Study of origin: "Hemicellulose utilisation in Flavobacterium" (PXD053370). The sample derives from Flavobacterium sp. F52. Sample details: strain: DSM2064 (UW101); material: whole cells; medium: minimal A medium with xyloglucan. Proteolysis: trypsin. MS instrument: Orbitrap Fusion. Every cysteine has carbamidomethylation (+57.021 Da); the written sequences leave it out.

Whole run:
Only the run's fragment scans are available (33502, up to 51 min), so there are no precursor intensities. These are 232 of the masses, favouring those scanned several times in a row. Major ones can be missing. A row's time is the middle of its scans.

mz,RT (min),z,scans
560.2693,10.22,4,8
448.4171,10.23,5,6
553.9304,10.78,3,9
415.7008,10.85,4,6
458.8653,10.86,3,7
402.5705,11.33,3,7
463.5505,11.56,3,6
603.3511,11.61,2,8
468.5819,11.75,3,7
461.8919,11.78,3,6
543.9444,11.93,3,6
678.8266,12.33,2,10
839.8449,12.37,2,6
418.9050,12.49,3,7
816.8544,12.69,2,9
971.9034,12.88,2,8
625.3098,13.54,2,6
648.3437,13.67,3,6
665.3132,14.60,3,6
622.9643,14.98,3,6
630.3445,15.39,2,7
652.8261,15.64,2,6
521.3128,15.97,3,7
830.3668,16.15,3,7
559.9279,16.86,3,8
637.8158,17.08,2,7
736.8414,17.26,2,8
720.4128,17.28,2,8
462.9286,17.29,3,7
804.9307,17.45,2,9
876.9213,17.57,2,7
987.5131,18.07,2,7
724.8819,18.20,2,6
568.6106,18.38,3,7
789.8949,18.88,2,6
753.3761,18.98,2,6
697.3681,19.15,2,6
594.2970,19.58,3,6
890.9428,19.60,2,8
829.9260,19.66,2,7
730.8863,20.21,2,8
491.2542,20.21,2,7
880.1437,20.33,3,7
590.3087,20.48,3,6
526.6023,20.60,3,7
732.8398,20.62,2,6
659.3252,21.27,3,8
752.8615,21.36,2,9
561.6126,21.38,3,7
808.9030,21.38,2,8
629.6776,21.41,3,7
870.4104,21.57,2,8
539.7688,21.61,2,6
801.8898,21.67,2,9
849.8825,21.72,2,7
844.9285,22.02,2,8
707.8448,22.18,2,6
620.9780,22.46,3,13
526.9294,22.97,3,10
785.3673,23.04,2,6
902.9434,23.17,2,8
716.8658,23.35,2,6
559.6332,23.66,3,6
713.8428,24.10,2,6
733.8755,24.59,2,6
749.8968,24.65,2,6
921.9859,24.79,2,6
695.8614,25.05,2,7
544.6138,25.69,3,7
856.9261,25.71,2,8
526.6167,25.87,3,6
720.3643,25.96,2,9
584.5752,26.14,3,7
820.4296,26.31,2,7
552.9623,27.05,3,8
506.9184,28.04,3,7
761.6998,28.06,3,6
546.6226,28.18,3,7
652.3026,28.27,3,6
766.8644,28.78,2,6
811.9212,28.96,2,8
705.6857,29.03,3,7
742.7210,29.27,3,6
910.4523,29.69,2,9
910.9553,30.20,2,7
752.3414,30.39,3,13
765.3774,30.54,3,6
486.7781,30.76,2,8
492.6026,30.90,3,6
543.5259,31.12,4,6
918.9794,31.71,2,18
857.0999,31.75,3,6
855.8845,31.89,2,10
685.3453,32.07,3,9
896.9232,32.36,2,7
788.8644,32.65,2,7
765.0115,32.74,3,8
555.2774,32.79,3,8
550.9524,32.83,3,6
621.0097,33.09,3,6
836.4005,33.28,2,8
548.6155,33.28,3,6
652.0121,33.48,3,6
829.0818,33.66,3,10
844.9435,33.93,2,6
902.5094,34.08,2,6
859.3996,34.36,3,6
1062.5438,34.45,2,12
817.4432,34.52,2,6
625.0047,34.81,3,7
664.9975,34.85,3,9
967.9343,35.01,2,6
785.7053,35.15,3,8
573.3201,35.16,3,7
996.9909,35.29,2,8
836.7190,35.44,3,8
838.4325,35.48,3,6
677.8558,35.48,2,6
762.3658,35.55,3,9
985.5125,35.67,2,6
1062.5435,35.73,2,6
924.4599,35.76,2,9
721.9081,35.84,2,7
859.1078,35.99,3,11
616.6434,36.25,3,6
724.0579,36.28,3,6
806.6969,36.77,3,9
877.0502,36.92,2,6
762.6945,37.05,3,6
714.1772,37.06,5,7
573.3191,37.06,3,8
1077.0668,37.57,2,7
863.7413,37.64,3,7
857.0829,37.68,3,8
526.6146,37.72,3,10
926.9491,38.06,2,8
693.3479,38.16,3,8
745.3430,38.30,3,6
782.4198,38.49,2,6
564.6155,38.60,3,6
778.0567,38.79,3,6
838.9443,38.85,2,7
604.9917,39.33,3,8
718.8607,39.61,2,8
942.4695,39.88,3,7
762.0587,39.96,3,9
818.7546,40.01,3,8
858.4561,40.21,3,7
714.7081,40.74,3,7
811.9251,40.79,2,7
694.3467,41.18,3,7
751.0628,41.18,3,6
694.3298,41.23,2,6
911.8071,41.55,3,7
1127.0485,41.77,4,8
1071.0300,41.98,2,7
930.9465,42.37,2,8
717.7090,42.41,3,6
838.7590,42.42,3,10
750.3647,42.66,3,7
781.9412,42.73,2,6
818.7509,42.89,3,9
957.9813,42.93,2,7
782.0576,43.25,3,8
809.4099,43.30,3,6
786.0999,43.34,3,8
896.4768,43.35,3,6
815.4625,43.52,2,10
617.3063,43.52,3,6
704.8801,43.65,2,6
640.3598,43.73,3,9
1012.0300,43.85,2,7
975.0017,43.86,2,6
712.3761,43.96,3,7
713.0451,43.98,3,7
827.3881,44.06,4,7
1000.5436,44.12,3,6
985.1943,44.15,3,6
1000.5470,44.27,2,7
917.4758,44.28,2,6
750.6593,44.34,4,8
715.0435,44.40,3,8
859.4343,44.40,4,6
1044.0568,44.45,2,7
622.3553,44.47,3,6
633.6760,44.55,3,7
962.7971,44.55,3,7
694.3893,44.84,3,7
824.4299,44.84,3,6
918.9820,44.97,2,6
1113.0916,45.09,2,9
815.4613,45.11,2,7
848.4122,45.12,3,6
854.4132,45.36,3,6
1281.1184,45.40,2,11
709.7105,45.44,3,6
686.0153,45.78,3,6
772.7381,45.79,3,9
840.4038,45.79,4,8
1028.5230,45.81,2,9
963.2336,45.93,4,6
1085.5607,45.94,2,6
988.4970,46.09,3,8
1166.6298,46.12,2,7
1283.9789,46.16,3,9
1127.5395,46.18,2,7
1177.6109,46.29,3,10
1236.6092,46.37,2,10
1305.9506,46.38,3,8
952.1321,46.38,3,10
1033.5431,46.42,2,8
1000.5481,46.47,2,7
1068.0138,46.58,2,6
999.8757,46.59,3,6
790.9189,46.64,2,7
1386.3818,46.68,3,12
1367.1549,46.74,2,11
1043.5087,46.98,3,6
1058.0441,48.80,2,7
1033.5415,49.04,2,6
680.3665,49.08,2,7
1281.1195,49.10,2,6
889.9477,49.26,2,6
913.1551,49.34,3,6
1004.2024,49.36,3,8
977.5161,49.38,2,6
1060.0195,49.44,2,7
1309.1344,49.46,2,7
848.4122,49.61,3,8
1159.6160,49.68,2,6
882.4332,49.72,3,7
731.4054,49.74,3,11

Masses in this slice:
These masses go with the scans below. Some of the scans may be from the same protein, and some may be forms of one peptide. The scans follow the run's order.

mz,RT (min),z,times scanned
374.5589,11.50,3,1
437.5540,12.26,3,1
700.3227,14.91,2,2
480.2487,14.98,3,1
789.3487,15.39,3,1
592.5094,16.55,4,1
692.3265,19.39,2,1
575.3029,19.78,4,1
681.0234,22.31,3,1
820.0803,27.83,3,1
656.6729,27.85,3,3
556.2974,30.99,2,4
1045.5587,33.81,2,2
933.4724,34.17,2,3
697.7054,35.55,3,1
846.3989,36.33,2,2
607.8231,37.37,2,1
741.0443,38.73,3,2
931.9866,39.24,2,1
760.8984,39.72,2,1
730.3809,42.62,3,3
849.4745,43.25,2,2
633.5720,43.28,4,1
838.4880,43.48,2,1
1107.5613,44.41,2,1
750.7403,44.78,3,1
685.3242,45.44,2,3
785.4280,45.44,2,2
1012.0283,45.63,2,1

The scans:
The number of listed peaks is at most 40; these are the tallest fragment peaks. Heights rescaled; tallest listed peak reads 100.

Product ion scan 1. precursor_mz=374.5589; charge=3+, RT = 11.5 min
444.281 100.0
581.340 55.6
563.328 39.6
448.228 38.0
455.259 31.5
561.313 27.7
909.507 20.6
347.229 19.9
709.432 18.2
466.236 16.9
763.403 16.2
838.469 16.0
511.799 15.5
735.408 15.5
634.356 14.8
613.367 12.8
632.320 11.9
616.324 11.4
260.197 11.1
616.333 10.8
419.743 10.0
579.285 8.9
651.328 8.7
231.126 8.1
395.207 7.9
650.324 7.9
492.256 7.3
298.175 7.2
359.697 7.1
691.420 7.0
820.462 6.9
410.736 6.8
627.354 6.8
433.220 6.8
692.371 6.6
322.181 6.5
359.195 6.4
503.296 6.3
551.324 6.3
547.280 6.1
Candidate: VLAEKHPSIK
Confidence: 99%
Other contenders: -
Fragment assignments: y2 = 260.197, y3 = 347.229, y4 = 444.281, y5 = 581.340, y6 = 709.432, y7 = 838.469, y7^2 = 419.743, y8 = 909.507, y8^2 = 455.259, y9^2 = 511.799, y5-H2O = 563.328, y6-H2O = 691.420, y7-H2O = 820.462, y7-H2O^2 = 410.736, y9-NH3^2 = 503.296, int. PSI = 298.175, int. AEKH = 466.236, int. EKHP = 492.256

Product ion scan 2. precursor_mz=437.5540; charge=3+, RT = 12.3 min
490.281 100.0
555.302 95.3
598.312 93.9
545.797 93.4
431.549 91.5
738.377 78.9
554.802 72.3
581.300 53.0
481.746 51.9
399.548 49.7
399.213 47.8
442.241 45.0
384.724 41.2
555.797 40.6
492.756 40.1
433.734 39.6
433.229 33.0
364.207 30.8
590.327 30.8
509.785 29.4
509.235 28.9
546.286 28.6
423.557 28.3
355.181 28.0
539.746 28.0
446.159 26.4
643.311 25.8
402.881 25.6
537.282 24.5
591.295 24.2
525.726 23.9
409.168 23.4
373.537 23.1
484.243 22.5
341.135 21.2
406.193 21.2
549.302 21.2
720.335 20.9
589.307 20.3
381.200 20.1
Candidate: DSELKNDSFKK
Confidence: 90%
Other contenders: -
Fragment assignments: y6 = 738.377, y7^2 = 433.734, y8^2 = 490.281, y9^2 = 554.802, y10^2 = 598.312, y10^3 = 399.213, y9-H2O^2 = 545.797, y9-NH3^2 = 546.286, y10-H2O^2 = 589.307, p-H2O^3 = 431.549, y10^3 M+1 = 399.548, y9^2 M+1 = 555.302

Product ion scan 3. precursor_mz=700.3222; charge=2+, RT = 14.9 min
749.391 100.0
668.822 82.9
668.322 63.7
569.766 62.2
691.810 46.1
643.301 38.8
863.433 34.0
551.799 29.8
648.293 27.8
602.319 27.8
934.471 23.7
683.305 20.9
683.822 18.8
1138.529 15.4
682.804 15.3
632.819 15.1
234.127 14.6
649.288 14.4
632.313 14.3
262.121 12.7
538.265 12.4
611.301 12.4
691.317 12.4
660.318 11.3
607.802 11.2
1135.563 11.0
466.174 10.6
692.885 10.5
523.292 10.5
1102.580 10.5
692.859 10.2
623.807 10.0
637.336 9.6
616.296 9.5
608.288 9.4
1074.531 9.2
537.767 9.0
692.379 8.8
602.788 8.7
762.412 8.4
Candidate: NFGM(+15.99)ANPEGYRK
Confidence: 99%
Other contenders: -
Fragment assignments: y4 = 523.292, y6 = 749.391, y7 = 863.433, y8 = 934.471, y10 = 1138.529, y10^2 = 569.766, y11^2 = 643.301, b2 = 262.121, b4 = 466.174, y10-CH4SO = 1074.531, y10-CH4SO^2 = 537.767, y11-CH4SO^2 = 611.301, p-CH4SO^2 = 668.322, p-H2O^2 = 691.317, p-NH3^2 = 691.810, p-CH4SO^2 M+1 = 668.822

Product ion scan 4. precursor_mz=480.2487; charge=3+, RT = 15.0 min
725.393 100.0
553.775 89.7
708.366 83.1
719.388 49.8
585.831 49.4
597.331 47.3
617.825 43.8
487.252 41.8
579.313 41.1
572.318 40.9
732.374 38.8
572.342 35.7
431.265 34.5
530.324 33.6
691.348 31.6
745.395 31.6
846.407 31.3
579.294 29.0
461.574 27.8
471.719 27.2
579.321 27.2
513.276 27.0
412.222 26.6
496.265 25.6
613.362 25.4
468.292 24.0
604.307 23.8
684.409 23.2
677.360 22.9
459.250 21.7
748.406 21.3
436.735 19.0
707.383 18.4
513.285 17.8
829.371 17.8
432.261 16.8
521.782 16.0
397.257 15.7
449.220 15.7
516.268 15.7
Candidate: GFKDDKAM(+15.99)VGGLGK
Confidence: 99%
Other contenders: -
Fragment assignments: y5 = 431.265, y6 = 530.324, y7 = 677.360, y8 = 748.406, y10^2 = 496.265, y11^2 = 553.775, y12^2 = 617.825, y12^3 = 412.222, b6 = 691.348, y7-CH4SO = 613.362, y10-H2O^2 = 487.252, y11-CH4SO^2 = 521.782
Another precursor seems to contribute: SFQEALHK (2+), giving y3 = 397.257, y4 = 468.292, y5 = 597.331, y6 = 725.393

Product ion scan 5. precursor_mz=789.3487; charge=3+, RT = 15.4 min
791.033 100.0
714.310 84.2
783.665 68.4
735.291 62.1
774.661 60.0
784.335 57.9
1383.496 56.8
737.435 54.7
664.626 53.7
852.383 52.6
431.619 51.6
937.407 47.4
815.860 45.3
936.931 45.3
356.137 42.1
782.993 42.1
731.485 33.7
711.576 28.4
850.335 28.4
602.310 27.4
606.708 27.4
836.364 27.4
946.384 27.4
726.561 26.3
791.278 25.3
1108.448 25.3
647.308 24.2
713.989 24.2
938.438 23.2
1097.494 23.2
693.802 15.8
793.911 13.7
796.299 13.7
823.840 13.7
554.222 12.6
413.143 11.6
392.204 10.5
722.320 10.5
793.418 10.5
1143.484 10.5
Candidate: LDQHGNGNSYGKDQDFDGGSVR
Confidence: 90%
Other contenders: -
Fragment assignments: y8 = 852.383, b7 = 722.320, b8 = 836.364, b11 = 1143.484, b13^2 = 693.802, b17^2 = 946.384, p-NH3^3 = 783.665

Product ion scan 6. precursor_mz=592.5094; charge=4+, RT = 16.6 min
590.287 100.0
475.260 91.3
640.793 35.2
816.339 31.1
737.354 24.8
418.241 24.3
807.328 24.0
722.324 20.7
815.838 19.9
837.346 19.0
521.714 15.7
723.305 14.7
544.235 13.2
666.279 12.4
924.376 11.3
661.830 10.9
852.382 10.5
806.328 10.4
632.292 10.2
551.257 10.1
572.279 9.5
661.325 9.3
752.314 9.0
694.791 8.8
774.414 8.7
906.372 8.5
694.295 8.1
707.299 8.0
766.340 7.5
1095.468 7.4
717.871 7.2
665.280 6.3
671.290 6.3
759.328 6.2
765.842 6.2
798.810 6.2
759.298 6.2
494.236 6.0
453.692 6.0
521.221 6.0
Compared with scan 5, the neutral mass is about 0.98 Da heavier. Shared peaks include that scan's y8. Moved by the same mass, divided by the ion's charge: that scan's b7 to 723.305, b8 to 837.346, b13^2 to 694.295.
Candidate: LDQHGN(+0.98)GNSYGKDQDFDGGSVR
Confidence: 98%
Other contenders: -
Fragment assignments: y4 = 418.241, y5 = 475.260, y6 = 590.287, y7 = 737.354, y8 = 852.382, y10 = 1095.468, y12^2 = 640.793, y13^2 = 722.324, y14^2 = 765.842, b4 = 494.236, b5 = 551.257, b6 = 666.279, b7 = 723.305, b8 = 837.346, b9 = 924.376, b13^2 = 694.295, b15^2 = 815.838, y6-H2O = 572.279, b9-H2O = 906.372, b9-H2O^2 = 453.692, b15-NH3^2 = 807.328, b13^2 M+1 = 694.791, y14^2 M+1 = 766.340, b15^2 M+1 = 816.339

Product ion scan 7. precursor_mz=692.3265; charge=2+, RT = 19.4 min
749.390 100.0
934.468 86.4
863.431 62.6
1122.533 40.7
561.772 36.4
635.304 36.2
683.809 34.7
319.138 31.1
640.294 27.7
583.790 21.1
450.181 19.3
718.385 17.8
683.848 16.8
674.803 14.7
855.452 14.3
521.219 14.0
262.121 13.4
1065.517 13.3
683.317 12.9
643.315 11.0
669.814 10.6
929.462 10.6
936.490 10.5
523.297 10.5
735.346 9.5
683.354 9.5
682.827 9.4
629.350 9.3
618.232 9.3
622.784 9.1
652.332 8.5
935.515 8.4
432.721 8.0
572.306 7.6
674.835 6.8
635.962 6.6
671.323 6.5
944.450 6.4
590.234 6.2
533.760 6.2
Against scan 3, the neutral mass is about 15.99 Da lighter. The peaks in common include that scan's b2, y4, y6, y7 and y8. Shifted by that mass, divided by the ion's charge: scan 3's b4 to 450.181, y10 to 1122.533, y10^2 to 561.772, y11^2 to 635.304.
Candidate: NFGMANPEGYRK
Confidence: 99%
Other contenders: -
Fragment assignments: y4 = 523.297, y5 = 652.332, y6 = 749.390, y7 = 863.431, y8 = 934.468, y9 = 1065.517, y10 = 1122.533, y10^2 = 561.772, y11^2 = 635.304, b2 = 262.121, b3 = 319.138, b4 = 450.181, b5 = 521.219, b6-NH3 = 618.232, p-H2O^2 = 683.317, p-NH3^2 = 683.809

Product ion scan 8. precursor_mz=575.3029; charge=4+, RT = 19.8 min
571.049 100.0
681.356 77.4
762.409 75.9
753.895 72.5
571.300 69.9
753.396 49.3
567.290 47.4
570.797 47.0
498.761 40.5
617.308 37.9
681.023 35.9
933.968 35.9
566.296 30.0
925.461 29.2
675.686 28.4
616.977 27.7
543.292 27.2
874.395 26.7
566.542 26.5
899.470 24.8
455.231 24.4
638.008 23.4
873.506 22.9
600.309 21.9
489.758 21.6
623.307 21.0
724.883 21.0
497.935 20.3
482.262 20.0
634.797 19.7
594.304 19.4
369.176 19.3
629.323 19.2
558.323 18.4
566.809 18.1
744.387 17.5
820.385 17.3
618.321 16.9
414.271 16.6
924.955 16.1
Candidate: EKELVGHGTLTHPHGFGSPIGK
Confidence: 99%
Other contenders: -
Fragment assignments: y4 = 414.271, y6 = 558.323, y8 = 762.409, y9 = 899.470, y10^2 = 498.761, y11^2 = 567.290, y14^2 = 724.883, y15^2 = 753.396, y18^3 = 600.309, y19^3 = 638.008, y20^3 = 681.023, y10-H2O^2 = 489.758, y15-H2O^2 = 744.387, b3-H2O = 369.176, b4-H2O = 482.262, b18-H2O^2 = 933.968, p-H2O^4 = 570.797, p-NH3^4 = 571.049, p-NH3^4 M+1 = 571.300, y20^3 M+1 = 681.356, y15^2 M+1 = 753.895

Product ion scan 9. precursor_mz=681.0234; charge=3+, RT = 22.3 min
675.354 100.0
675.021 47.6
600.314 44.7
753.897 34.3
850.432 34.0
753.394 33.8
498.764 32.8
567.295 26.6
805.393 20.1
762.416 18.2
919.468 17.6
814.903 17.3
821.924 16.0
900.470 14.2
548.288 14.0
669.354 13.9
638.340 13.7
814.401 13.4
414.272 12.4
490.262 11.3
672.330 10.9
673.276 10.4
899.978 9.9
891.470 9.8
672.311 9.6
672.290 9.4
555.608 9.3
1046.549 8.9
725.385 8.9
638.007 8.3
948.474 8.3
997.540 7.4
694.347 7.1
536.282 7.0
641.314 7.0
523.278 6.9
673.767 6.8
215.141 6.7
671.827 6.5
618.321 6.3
Relative to scan 8, the neutral mass is about 257.13 Da lighter. Recurring here: that scan's y4, y8, y10^2, y11^2, y15^2, y18^3 and y19^3.
Candidate: ELVGHGTLTHPHGFGSPIGK
Confidence: 99%
Other contenders: -
Fragment assignments: y4 = 414.272, y8 = 762.416, y10^2 = 498.764, y11^2 = 567.295, y15^2 = 753.394, y16^2 = 821.924, y17^2 = 850.432, y18^2 = 899.978, y18^3 = 600.314, y19^3 = 638.007, b5 = 536.282, b7 = 694.347, b10^2 = 523.278, b16^2 = 814.401, b18^2 = 919.468, b16-H2O^2 = 805.393, a2 = 215.141, p-H2O^3 = 675.021, p-NH3^3 = 675.354, y19^3 M+1 = 638.340, y15^2 M+1 = 753.897, b16^2 M+1 = 814.903

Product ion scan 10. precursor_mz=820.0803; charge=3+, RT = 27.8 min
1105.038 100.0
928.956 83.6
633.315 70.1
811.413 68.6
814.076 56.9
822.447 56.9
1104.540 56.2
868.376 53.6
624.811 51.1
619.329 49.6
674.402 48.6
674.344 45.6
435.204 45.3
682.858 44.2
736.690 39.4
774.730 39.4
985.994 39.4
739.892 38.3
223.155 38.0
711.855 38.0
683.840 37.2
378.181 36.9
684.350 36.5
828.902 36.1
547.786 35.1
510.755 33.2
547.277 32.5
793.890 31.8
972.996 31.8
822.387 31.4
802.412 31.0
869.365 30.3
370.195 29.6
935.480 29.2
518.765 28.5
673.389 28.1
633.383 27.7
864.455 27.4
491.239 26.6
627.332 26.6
Candidate: HIHTLAEAYGATVILHTDHCAK
Confidence: 99%
Other contenders: -
Fragment assignments: y3 = 378.181, y7 = 868.376, y8^2 = 491.239, y13^2 = 711.855, y15^2 = 828.902, y17^2 = 928.956, y20^2 = 1104.540, b6 = 673.389, b7 = 802.412, b9^2 = 518.765, b10^2 = 547.277, b12^2 = 633.315, b13^2 = 682.858, b16^2 = 864.455, y12-H2O^2 = 674.344, b3-H2O = 370.195, a2 = 223.155, p-H2O^3 = 814.076, y20^2 M+1 = 1105.038

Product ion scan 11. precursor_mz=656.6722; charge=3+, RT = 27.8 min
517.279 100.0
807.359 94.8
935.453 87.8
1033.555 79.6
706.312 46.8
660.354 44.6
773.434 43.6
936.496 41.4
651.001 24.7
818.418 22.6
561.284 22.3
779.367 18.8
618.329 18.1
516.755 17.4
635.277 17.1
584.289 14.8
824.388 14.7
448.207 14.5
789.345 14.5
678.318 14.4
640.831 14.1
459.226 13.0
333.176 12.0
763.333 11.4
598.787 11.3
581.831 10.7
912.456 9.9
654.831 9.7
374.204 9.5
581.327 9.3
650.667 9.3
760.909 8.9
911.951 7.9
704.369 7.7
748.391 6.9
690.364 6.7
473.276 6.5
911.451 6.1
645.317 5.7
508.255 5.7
Candidate: DREFSATKPYIVIDGEK
Confidence: 99%
Other contenders: -
Fragment assignments: y3 = 333.176, y4 = 448.207, y5 = 561.284, y6 = 660.354, y7 = 773.434, y8 = 936.496, y9 = 1033.555, y9^2 = 517.279, y10^2 = 581.327, y16^3 = 618.329, b5 = 635.277, b6 = 706.312, b7 = 807.359, b8 = 935.453, b9^2 = 516.755, b11^2 = 654.831, b12^2 = 704.369, b13^2 = 760.909, b14^2 = 818.418, b16^2 = 911.451, b7-H2O = 789.345, b8-H2O^2 = 459.226, a6 = 678.318, a7 = 779.367, p-H2O^3 = 650.667, p-NH3^3 = 651.001, int. PYI = 374.204, int. PYIV = 473.276, y10^2 M+1 = 581.831, b16^2 M+1 = 911.951, b16^2 M+2 = 912.456

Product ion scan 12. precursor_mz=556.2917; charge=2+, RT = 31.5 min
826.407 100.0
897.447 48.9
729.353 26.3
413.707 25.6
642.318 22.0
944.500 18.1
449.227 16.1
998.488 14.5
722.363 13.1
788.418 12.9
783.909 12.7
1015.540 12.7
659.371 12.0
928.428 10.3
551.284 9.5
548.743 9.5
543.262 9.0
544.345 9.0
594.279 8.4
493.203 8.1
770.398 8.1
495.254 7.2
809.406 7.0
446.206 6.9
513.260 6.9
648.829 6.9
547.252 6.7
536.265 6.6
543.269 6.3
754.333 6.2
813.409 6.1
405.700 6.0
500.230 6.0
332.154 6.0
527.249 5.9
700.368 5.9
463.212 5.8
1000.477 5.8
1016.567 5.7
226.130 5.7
Candidate: ITAPSFNFSK
Confidence: 99%
Other contenders: -
Fragment assignments: y4 = 495.254, y5 = 642.318, y6 = 729.353, y7 = 826.407, y7^2 = 413.707, y8 = 897.447, y8^2 = 449.227, y9 = 998.488

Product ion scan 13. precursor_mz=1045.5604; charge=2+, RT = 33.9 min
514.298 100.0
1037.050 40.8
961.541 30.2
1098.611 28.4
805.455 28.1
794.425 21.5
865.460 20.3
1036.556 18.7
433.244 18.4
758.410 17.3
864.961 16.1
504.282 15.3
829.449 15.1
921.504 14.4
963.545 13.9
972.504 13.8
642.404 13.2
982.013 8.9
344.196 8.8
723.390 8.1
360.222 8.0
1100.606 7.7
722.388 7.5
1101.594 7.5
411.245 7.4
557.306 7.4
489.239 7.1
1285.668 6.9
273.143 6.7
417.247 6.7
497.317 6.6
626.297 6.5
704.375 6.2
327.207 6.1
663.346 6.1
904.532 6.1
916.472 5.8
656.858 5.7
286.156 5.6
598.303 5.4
Candidate: FTIAAAFGNVHGVYKPGNVK
Confidence: 99%
Other contenders: -
Fragment assignments: y3 = 360.222, y4 = 417.247, y5 = 514.298, y6 = 642.404, y7 = 805.455, y8 = 904.532, y9 = 961.541, y10 = 1098.611, y14^2 = 758.410, y16^2 = 829.449, y17^2 = 864.961, y18^2 = 921.504, b4 = 433.244, b5 = 504.282, b7 = 722.388, b13 = 1285.668, b19^2 = 972.504, b3-H2O = 344.196, b6-H2O = 557.306, b7-H2O = 704.375, p-H2O^2 = 1036.556, p-NH3^2 = 1037.050, y17^2 M+1 = 865.460

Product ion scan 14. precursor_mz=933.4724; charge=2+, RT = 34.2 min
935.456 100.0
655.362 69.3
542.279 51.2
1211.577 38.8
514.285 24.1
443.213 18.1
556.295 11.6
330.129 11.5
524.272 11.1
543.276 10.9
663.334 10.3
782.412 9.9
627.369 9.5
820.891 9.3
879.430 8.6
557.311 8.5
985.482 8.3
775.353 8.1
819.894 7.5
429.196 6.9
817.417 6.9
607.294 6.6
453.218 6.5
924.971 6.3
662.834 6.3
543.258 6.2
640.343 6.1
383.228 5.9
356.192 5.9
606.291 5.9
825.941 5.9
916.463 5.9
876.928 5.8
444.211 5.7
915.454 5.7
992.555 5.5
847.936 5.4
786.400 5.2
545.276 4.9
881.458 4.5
Candidate: LVDDVIPEPLGGAHYDR
Confidence: 90%
Other contenders: -
Fragment assignments: y9 = 985.482, y11 = 1211.577, y11^2 = 606.291, y12^2 = 662.834, y16^2 = 876.928, b4 = 443.213, b5 = 542.279, b6 = 655.362, b8 = 881.458, b5-H2O = 524.272, a5 = 514.285, a6 = 627.369, int. VDD = 330.129, int. VDDV = 429.196

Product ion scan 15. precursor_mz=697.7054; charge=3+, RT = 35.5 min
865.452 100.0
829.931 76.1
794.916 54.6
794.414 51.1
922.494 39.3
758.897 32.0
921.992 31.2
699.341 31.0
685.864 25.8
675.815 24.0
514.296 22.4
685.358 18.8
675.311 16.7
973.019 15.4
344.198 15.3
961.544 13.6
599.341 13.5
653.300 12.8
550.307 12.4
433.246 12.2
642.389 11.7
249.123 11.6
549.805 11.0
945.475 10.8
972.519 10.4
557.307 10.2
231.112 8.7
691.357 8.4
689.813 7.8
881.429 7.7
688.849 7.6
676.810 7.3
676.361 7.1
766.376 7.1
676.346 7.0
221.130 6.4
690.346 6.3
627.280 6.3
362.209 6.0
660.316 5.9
Relative to scan 13, the neutral mass is about 0.99 Da heavier. Recurring here: scan 13's b4, y5, y6 and y9. Moved by the same mass, divided by the ion's charge: scan 13's y14^2 to 758.897, y16^2 to 829.931, y17^2 to 865.452, y18^2 to 921.992.
Candidate: FTIAAAFGN(+0.98)VHGVYKPGNVK
Confidence: 98%
Other contenders: -
Fragment assignments: y5 = 514.296, y6 = 642.389, y9 = 961.544, y10^2 = 549.805, y11^2 = 599.341, y13^2 = 685.358, y14^2 = 758.897, y15^2 = 794.414, y16^2 = 829.931, y17^2 = 865.452, y18^2 = 921.992, y19^2 = 972.519, b2 = 249.123, b3 = 362.209, b4 = 433.246, b2-H2O = 231.112, b3-H2O = 344.198, b6-H2O = 557.307, a2 = 221.130, y10^2 M+1 = 550.307, y13^2 M+1 = 685.864, y15^2 M+1 = 794.916, y18^2 M+1 = 922.494, y19^2 M+1 = 973.019

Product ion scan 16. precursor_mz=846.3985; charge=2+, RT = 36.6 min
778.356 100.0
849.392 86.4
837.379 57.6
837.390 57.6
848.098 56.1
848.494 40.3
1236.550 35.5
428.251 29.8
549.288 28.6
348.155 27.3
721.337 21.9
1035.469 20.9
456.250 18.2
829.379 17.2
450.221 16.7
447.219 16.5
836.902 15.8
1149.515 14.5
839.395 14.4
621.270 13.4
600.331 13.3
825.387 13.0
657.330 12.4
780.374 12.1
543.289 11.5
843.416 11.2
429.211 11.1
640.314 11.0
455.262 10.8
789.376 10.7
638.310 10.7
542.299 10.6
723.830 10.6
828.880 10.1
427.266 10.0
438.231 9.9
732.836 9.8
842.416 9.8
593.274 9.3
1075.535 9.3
Candidate: GGLNLSNWAGGDVSDTK with an M+1 precursor
Confidence: 70%
Other contenders: GGLN(+0.98)LSNWAGGDVSDTK (20%)
Fragment assignments for the leading candidate: y4 = 450.221, y5 = 549.288, y7 = 721.337, y8 = 778.356, y9 = 849.392, y10 = 1035.469, y11 = 1149.515, y12 = 1236.550, b5 = 455.262, b6 = 542.299, b8 = 842.416, y14-NH3^2 = 723.830, y15-NH3^2 = 780.374, b5-NH3 = 438.231, b8-NH3 = 825.387, a5 = 427.266, p-H2O^2 = 836.902, p-NH3^2 = 837.390, int. LNLS = 428.251, int. NLSN = 429.211, b8 M+1 = 843.416

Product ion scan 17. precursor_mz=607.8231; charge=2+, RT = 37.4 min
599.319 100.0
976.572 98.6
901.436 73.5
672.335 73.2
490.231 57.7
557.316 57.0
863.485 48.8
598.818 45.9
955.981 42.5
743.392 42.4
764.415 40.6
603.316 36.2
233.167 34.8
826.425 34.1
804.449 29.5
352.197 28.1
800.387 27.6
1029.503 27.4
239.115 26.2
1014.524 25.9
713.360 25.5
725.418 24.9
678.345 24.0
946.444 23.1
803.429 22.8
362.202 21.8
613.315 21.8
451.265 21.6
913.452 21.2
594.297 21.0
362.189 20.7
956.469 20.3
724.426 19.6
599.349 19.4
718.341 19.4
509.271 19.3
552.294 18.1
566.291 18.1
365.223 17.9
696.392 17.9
Candidate: SILTQYFNTK
Confidence: 99%
Other contenders: -
Fragment assignments: y3 = 362.202, y4 = 509.271, y5 = 672.335, y6 = 800.387, y7 = 901.436, y8 = 1014.524, p-H2O^2 = 598.818
Another precursor seems to contribute: THLVDFLIEK (2+), giving b2 = 239.115, b3 = 352.197, b4 = 451.265, b5 = 566.291, b6 = 713.360, y6 = 764.415, y7 = 863.485, y8 = 976.572

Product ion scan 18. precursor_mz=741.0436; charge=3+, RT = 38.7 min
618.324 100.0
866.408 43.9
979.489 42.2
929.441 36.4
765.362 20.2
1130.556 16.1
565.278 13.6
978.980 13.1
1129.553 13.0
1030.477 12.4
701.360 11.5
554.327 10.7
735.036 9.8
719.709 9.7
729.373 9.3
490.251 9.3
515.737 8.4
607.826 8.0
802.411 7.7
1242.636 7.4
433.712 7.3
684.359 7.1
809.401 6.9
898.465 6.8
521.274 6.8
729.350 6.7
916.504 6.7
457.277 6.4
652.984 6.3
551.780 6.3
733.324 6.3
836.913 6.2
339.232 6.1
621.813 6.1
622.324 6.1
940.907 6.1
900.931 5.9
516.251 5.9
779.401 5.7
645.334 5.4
Candidate: IKDGWTDVDVIITM(+15.99)PAVM(+15.99)GK
Confidence: 90%
Other contenders: -
Fragment assignments: y5 = 521.274, y6 = 618.324, y7 = 765.362, y8 = 866.408, y8^2 = 433.712, y9 = 979.489, y9^2 = 490.251, b6 = 701.360, b9 = 1030.477, b9^2 = 515.737, b10 = 1129.553, b10^2 = 565.278, b11 = 1242.636, b11^2 = 621.813, b14^2 = 802.411, y5-CH4SO = 457.277, y6-CH4SO = 554.327, y12-NH3^2 = 645.334, p-CH4SO^3 = 719.709, p-H2O^3 = 735.036, b10 M+1 = 1130.556

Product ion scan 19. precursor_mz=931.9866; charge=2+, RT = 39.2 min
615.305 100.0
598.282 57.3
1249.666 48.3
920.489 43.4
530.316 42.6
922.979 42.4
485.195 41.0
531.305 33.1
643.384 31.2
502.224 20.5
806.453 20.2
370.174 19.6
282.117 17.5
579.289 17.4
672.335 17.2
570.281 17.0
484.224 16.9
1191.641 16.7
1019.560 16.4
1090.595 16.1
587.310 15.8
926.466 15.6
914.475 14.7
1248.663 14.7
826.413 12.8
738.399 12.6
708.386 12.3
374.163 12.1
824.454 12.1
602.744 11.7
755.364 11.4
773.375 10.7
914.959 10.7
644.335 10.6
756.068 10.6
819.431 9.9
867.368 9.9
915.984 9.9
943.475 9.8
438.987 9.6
Candidate: GASTANIGTAVNYINQIR
Confidence: 99%
Other contenders: -
Fragment assignments: y5 = 643.384, y6 = 806.453, y7 = 920.489, y8 = 1019.560, y9 = 1090.595, y10 = 1191.641, y11 = 1248.663, y13^2 = 738.399, b6 = 502.224, b7 = 615.305, b9 = 773.375, b11 = 943.475, b5-H2O = 370.174, b6-NH3 = 485.195, b7-NH3 = 598.282, b9-H2O = 755.364, a7 = 587.310, p-H2O^2 = 922.979, int. STAN = 374.163

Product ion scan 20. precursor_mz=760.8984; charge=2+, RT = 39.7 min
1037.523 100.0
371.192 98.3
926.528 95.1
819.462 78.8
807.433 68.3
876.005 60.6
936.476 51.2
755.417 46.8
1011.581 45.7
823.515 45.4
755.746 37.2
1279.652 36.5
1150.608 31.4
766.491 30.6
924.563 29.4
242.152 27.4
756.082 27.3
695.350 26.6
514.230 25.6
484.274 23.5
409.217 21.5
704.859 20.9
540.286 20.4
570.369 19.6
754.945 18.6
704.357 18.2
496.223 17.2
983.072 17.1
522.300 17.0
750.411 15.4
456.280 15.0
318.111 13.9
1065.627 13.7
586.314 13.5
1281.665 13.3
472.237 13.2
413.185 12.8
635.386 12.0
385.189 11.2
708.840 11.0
Candidate: IQEITEGDILSFR
Confidence: 99%
Other contenders: -
Fragment assignments: y3 = 409.217, y4 = 522.300, y5 = 635.386, y6 = 750.411, y7 = 807.433, y8 = 936.476, y9 = 1037.523, y10 = 1150.608, y11 = 1279.652, y12^2 = 704.357, b2 = 242.152, b3 = 371.192, b4 = 484.274, y12-H2O^2 = 695.350, a4 = 456.280, int. QEIT = 472.237, y12^2 M+1 = 704.859
Another precursor seems to contribute: EMGLTIEEVDKLTGPVIGRPK (3+), giving b3 = 318.111, y5 = 570.369, y7 = 766.491, y8 = 823.515, y9 = 924.563

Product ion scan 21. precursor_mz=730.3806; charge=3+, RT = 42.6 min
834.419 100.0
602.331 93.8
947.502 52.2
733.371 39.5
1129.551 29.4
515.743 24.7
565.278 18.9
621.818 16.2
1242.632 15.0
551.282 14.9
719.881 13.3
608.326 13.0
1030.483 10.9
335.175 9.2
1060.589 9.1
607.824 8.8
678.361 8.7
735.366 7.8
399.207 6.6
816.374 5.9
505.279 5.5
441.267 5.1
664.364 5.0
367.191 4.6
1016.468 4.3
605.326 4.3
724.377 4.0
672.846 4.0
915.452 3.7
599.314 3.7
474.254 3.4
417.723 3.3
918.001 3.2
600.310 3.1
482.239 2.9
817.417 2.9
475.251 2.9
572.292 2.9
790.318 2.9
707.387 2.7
Relative to scan 18, the neutral mass is about 31.99 Da lighter. Shared peaks include that scan's b9, b9^2, b10, b10^2, b11 and b11^2. Shifted by that mass, divided by the ion's charge: scan 18's y7 to 733.371, y8 to 834.419, y9 to 947.502, y9^2 to 474.254.
Candidate: IKDGWTDVDVIITMPAVMGK
Confidence: 99%
Other contenders: -
Fragment assignments: y3 = 335.175, y5 = 505.279, y6 = 602.331, y7 = 733.371, y7^2 = 367.191, y8 = 834.419, y9 = 947.502, y9^2 = 474.254, y10 = 1060.589, b5 = 600.310, b8 = 915.452, b9 = 1030.483, b9^2 = 515.743, b10 = 1129.551, b10^2 = 565.278, b11 = 1242.632, b11^2 = 621.818, b12^2 = 678.361, b13-H2O^2 = 719.881, p-H2O^3 = 724.377, int. MPAV = 399.207, int. DVII = 441.267

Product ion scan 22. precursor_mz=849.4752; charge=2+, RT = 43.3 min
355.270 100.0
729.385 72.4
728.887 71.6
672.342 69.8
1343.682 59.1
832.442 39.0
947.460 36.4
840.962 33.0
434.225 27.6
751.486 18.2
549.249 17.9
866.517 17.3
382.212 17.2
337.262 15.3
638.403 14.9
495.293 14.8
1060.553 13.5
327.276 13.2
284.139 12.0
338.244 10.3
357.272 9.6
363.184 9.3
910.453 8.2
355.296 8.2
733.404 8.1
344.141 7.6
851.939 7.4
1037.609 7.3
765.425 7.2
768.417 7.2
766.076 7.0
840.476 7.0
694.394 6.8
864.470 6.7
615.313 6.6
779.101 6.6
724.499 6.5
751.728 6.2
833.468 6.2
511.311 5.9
Candidate: KLLPWIDGLLDASEK
Confidence: 99%
Other contenders: -
Fragment assignments: y3 = 363.184, y4 = 434.225, y5 = 549.249, y8 = 832.442, y9 = 947.460, y10 = 1060.553, y12 = 1343.682, y12^2 = 672.342, y13^2 = 728.887, b3 = 355.270, b5 = 638.403, b6 = 751.486, b7 = 866.517, y11-NH3^2 = 615.313, b3-H2O = 337.262, b3-NH3 = 338.244, a3 = 327.276, p-H2O^2 = 840.476, p-NH3^2 = 840.962, int. PW = 284.139, y13^2 M+1 = 729.385

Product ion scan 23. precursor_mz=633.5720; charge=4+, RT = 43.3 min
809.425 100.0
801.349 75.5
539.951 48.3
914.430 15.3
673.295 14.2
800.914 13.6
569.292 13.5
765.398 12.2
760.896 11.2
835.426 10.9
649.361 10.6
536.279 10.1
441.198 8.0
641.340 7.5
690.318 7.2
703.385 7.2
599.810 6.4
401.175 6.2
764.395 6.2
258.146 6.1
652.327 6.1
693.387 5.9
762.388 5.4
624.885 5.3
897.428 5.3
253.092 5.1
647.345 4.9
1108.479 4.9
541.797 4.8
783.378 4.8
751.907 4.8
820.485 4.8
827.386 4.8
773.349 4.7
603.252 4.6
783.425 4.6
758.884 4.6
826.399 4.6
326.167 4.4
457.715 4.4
Candidate: TTHDFAQIPDIDKTLADLFNQK
Confidence: 90%
Other contenders: -
Fragment assignments: y4 = 536.279, y5 = 649.361, y6 = 764.395, y7 = 835.426, y12^2 = 703.385, y13^2 = 760.896, y14^2 = 809.425, y14^3 = 539.951, b6 = 673.295, b7 = 801.349, b7^2 = 401.175, b8 = 914.430, b8^2 = 457.715, y2-NH3 = 258.146, y14-NH3^2 = 800.914, b14-H2O^2 = 783.378, a7 = 773.349, int. HD = 253.092, int. IPD = 326.167, int. PDID = 441.198, int. PDIDK = 569.292

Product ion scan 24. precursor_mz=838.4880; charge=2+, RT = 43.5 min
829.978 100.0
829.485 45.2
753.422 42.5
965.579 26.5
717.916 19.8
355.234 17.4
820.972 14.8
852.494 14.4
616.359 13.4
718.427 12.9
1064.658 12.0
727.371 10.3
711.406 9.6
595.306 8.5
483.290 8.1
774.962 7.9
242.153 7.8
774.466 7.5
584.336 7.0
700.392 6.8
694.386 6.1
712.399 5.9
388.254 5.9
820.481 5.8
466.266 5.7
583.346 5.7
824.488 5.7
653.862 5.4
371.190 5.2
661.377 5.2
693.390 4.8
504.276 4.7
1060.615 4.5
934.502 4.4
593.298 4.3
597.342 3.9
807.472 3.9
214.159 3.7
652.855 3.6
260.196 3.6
Candidate: QLLQEVLVHLDQLK
Confidence: 99%
Other contenders: -
Fragment assignments: y2 = 260.196, y3 = 388.254, y5 = 616.359, y6 = 753.422, y7 = 852.494, y8 = 965.579, y9 = 1064.658, y10^2 = 597.342, y11^2 = 661.377, y12^2 = 717.916, y13^2 = 774.466, b2 = 242.153, b3 = 355.234, b4 = 483.290, b6 = 711.406, b7 = 824.488, b9 = 1060.615, y11-NH3^2 = 652.855, b4-NH3 = 466.266, b5-NH3 = 595.306, b6-H2O = 693.390, b6-NH3 = 694.386, b7-NH3 = 807.472, b12-NH3^2 = 700.392, a2 = 214.159, p-H2O^2 = 829.485, p-NH3^2 = 829.978, int. LQE = 371.190, y13^2 M+1 = 774.962

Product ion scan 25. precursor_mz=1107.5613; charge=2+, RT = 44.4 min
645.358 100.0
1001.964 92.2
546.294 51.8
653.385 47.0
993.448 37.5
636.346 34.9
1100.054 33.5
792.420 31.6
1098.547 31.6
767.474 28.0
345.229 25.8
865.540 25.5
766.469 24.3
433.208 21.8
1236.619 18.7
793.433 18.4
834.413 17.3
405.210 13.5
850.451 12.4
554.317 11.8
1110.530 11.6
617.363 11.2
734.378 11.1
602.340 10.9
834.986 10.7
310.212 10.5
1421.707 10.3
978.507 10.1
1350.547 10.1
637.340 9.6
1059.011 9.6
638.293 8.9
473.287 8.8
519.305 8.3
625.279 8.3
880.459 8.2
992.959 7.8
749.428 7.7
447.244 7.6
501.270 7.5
Candidate: no peptide assigned
Several fragments fit a peptide of similar m/z: GFDLLVFGQGAGGNMIYQGLR (2+), giving b4 = 433.208, y4 = 473.287, b5 = 546.294, y5 = 636.346, b6 = 645.358, y6 = 749.428, y12 = 1236.619

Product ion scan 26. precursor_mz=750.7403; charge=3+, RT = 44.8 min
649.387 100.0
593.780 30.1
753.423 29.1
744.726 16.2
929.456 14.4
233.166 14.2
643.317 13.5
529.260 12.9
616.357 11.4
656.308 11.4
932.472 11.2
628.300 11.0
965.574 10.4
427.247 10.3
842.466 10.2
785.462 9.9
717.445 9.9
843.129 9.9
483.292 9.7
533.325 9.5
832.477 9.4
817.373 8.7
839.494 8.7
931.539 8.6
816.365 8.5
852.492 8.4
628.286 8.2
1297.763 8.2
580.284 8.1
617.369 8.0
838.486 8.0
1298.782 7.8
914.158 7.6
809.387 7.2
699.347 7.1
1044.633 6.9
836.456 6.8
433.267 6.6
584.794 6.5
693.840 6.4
Against scan 24, the neutral mass is about 574.24 Da heavier. Shared peaks include that scan's y6, y7 and y8. Moved by the same mass: scan 24's b3 to 929.456 (b8 here).
Candidate: DSDEKQLLQEVLVHLDQLK
Confidence: 90%
Other contenders: -
Fragment assignments: y6 = 753.423, y7 = 852.492, y8 = 965.574, y8^2 = 483.292, y14^2 = 838.486, b7 = 816.365, b8 = 929.456, b9^2 = 529.260, b10^2 = 593.780, b11^2 = 643.317, p-H2O^3 = 744.726, b7 M+1 = 817.373
Another precursor seems to contribute: FLSQPFHVAEQFTGIPGVLVDIKDTIK (4+), giving y6 = 717.445, y7 = 832.477, y8 = 931.539, y9 = 1044.633, y12 = 1297.763

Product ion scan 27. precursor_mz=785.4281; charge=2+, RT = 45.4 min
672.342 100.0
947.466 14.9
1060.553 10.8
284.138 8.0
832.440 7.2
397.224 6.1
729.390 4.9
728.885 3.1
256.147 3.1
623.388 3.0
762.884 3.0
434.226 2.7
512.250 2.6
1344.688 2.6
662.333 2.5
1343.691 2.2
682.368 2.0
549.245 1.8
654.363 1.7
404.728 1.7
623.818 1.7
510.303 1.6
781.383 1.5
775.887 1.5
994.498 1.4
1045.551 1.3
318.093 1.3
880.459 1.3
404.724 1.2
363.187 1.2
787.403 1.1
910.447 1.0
Against scan 22, this peptide measures about 128.09 Da lighter. Recurring here: scan 22's y4, y5, y8, y9, y10, y12, y12^2 and y13^2. Shifted by that mass: scan 22's b5 to 510.303 (b4 here), b6 to 623.388 (b5 here).
Candidate: LLPWIDGLLDASEK
Confidence: 99%
Other contenders: -
Fragment assignments: y3 = 363.187, y4 = 434.226, y5 = 549.245, y6 = 662.333, y8 = 832.440, y9 = 947.466, y10 = 1060.553, y11^2 = 623.818, y12 = 1343.691, y12^2 = 672.342, y13^2 = 728.885, b4 = 510.303, b5 = 623.388, int. PW = 284.138, int. LPW = 397.224, int. PWID = 512.250, y13^2 M+1 = 729.390, y12 M+1 = 1344.688

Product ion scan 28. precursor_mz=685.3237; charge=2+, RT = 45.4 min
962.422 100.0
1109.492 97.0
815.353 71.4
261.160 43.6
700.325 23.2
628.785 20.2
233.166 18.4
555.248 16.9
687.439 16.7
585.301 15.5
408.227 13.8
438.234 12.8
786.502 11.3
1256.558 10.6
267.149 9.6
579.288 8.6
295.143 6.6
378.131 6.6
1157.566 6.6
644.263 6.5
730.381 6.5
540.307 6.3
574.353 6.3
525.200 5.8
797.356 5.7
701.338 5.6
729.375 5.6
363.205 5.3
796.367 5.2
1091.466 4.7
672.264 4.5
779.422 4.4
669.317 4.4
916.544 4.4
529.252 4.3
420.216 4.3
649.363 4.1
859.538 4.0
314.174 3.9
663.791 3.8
Candidate: IFFFDDFFGSK
Confidence: 99%
Other contenders: -
Fragment assignments: y4 = 438.234, y5 = 585.301, y6 = 700.325, y7 = 815.353, y8 = 962.422, y9 = 1109.492, y9^2 = 555.248, y10 = 1256.558, y10^2 = 628.785, b2 = 261.160, b3 = 408.227, a2 = 233.166, int. FF-CO = 267.149, int. FF = 295.143, int. FDD = 378.131, int. FFDD = 525.200

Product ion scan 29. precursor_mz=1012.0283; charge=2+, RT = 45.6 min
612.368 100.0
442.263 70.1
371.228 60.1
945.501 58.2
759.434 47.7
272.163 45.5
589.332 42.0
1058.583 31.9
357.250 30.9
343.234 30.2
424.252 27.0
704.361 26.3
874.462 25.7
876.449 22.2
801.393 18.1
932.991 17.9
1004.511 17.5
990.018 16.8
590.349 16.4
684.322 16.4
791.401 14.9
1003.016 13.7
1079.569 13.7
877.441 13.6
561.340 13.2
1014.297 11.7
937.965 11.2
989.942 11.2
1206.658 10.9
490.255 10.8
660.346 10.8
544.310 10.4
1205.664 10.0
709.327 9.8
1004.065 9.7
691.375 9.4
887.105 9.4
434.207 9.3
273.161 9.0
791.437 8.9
Candidate: SALVAFDNFIADFPGTPLK
Confidence: 99%
Other contenders: -
Fragment assignments: y3 = 357.250, y6 = 612.368, y7 = 759.434, y8 = 874.462, y9 = 945.501, y10 = 1058.583, y11 = 1205.664, y12^2 = 660.346, y14^2 = 791.401, y16^2 = 876.449, y17^2 = 932.991, b3 = 272.163, b4 = 371.228, b5 = 442.263, b6 = 589.332, b7 = 704.361, b5-H2O = 424.252, a4 = 343.234, a6 = 561.340, p-H2O^2 = 1003.016, y11 M+1 = 1206.658

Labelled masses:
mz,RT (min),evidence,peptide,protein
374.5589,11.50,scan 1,VLAEKHPSIK,-
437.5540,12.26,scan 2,DSELKNDSFKK,-
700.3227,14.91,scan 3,NFGM(+15.99)ANPEGYRK,accA
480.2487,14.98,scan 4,GFKDDKAM(+15.99)VGGLGK,accA
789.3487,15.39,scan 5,LDQHGNGNSYGKDQDFDGGSVR,-
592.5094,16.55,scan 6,LDQHGN(+0.98)GNSYGKDQDFDGGSVR,-
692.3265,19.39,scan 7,NFGMANPEGYRK,accA
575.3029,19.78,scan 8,EKELVGHGTLTHPHGFGSPIGK,Phenylalanine 4-monooxygenase (A0A444W120)
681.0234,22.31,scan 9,ELVGHGTLTHPHGFGSPIGK,Phenylalanine 4-monooxygenase (A0A444W120)
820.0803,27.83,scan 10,HIHTLAEAYGATVILHTDHCAK,fbaA
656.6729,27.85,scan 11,DREFSATKPYIVIDGEK,-
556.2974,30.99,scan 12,ITAPSFNFSK,-
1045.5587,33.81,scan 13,FTIAAAFGNVHGVYKPGNVK,fbaA
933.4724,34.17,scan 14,LVDDVIPEPLGGAHYDR,accA
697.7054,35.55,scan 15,FTIAAAFGN(+0.98)VHGVYKPGNVK,fbaA
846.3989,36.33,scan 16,GGLNLSNWAGGDVSDTK with an M+1 precursor (uncertain),-
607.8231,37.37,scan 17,SILTQYFNTK,-
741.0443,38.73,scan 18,IKDGWTDVDVIITM(+15.99)PAVM(+15.99)GK,rplA
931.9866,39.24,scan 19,GASTANIGTAVNYINQIR,-
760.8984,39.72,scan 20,IQEITEGDILSFR,-
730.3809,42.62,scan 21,IKDGWTDVDVIITMPAVMGK,rplA
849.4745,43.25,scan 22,KLLPWIDGLLDASEK,fbaA
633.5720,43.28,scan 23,TTHDFAQIPDIDKTLADLFNQK,-
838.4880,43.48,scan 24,QLLQEVLVHLDQLK,Phenylalanine 4-monooxygenase (A0A444W120)
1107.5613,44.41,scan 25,unknown,-
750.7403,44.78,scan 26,DSDEKQLLQEVLVHLDQLK,Phenylalanine 4-monooxygenase (A0A444W120)
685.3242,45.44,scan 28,IFFFDDFFGSK,-
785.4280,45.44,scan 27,LLPWIDGLLDASEK,fbaA
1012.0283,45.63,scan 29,SALVAFDNFIADFPGTPLK,-

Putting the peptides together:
- Scans 3, 4, 7 and 14: 3 peptides of Acetyl-coenzyme A carboxylase carboxyl transferase subunit alpha (accA, A0ABY0M121, Flavobacterium anhuiense). These scans cover residues 90-103, 127-138 and 259-275 of its 317 residues.
- Scans 8, 9, 24 and 26: 4 peptides of Phenylalanine 4-monooxygenase (NU08_1238, A0A444W120, Flavobacterium anhuiense). These scans cover residues 355-376 and 544-562 of its 587 residues.
- Scans 10, 13, 15, 22 and 27: 4 peptides of Fructose-bisphosphate aldolase (fbaA, A0A1G5AYS1, Flavobacterium anhuiense). These scans cover residues 89-125 and 213-232 of its 355 residues.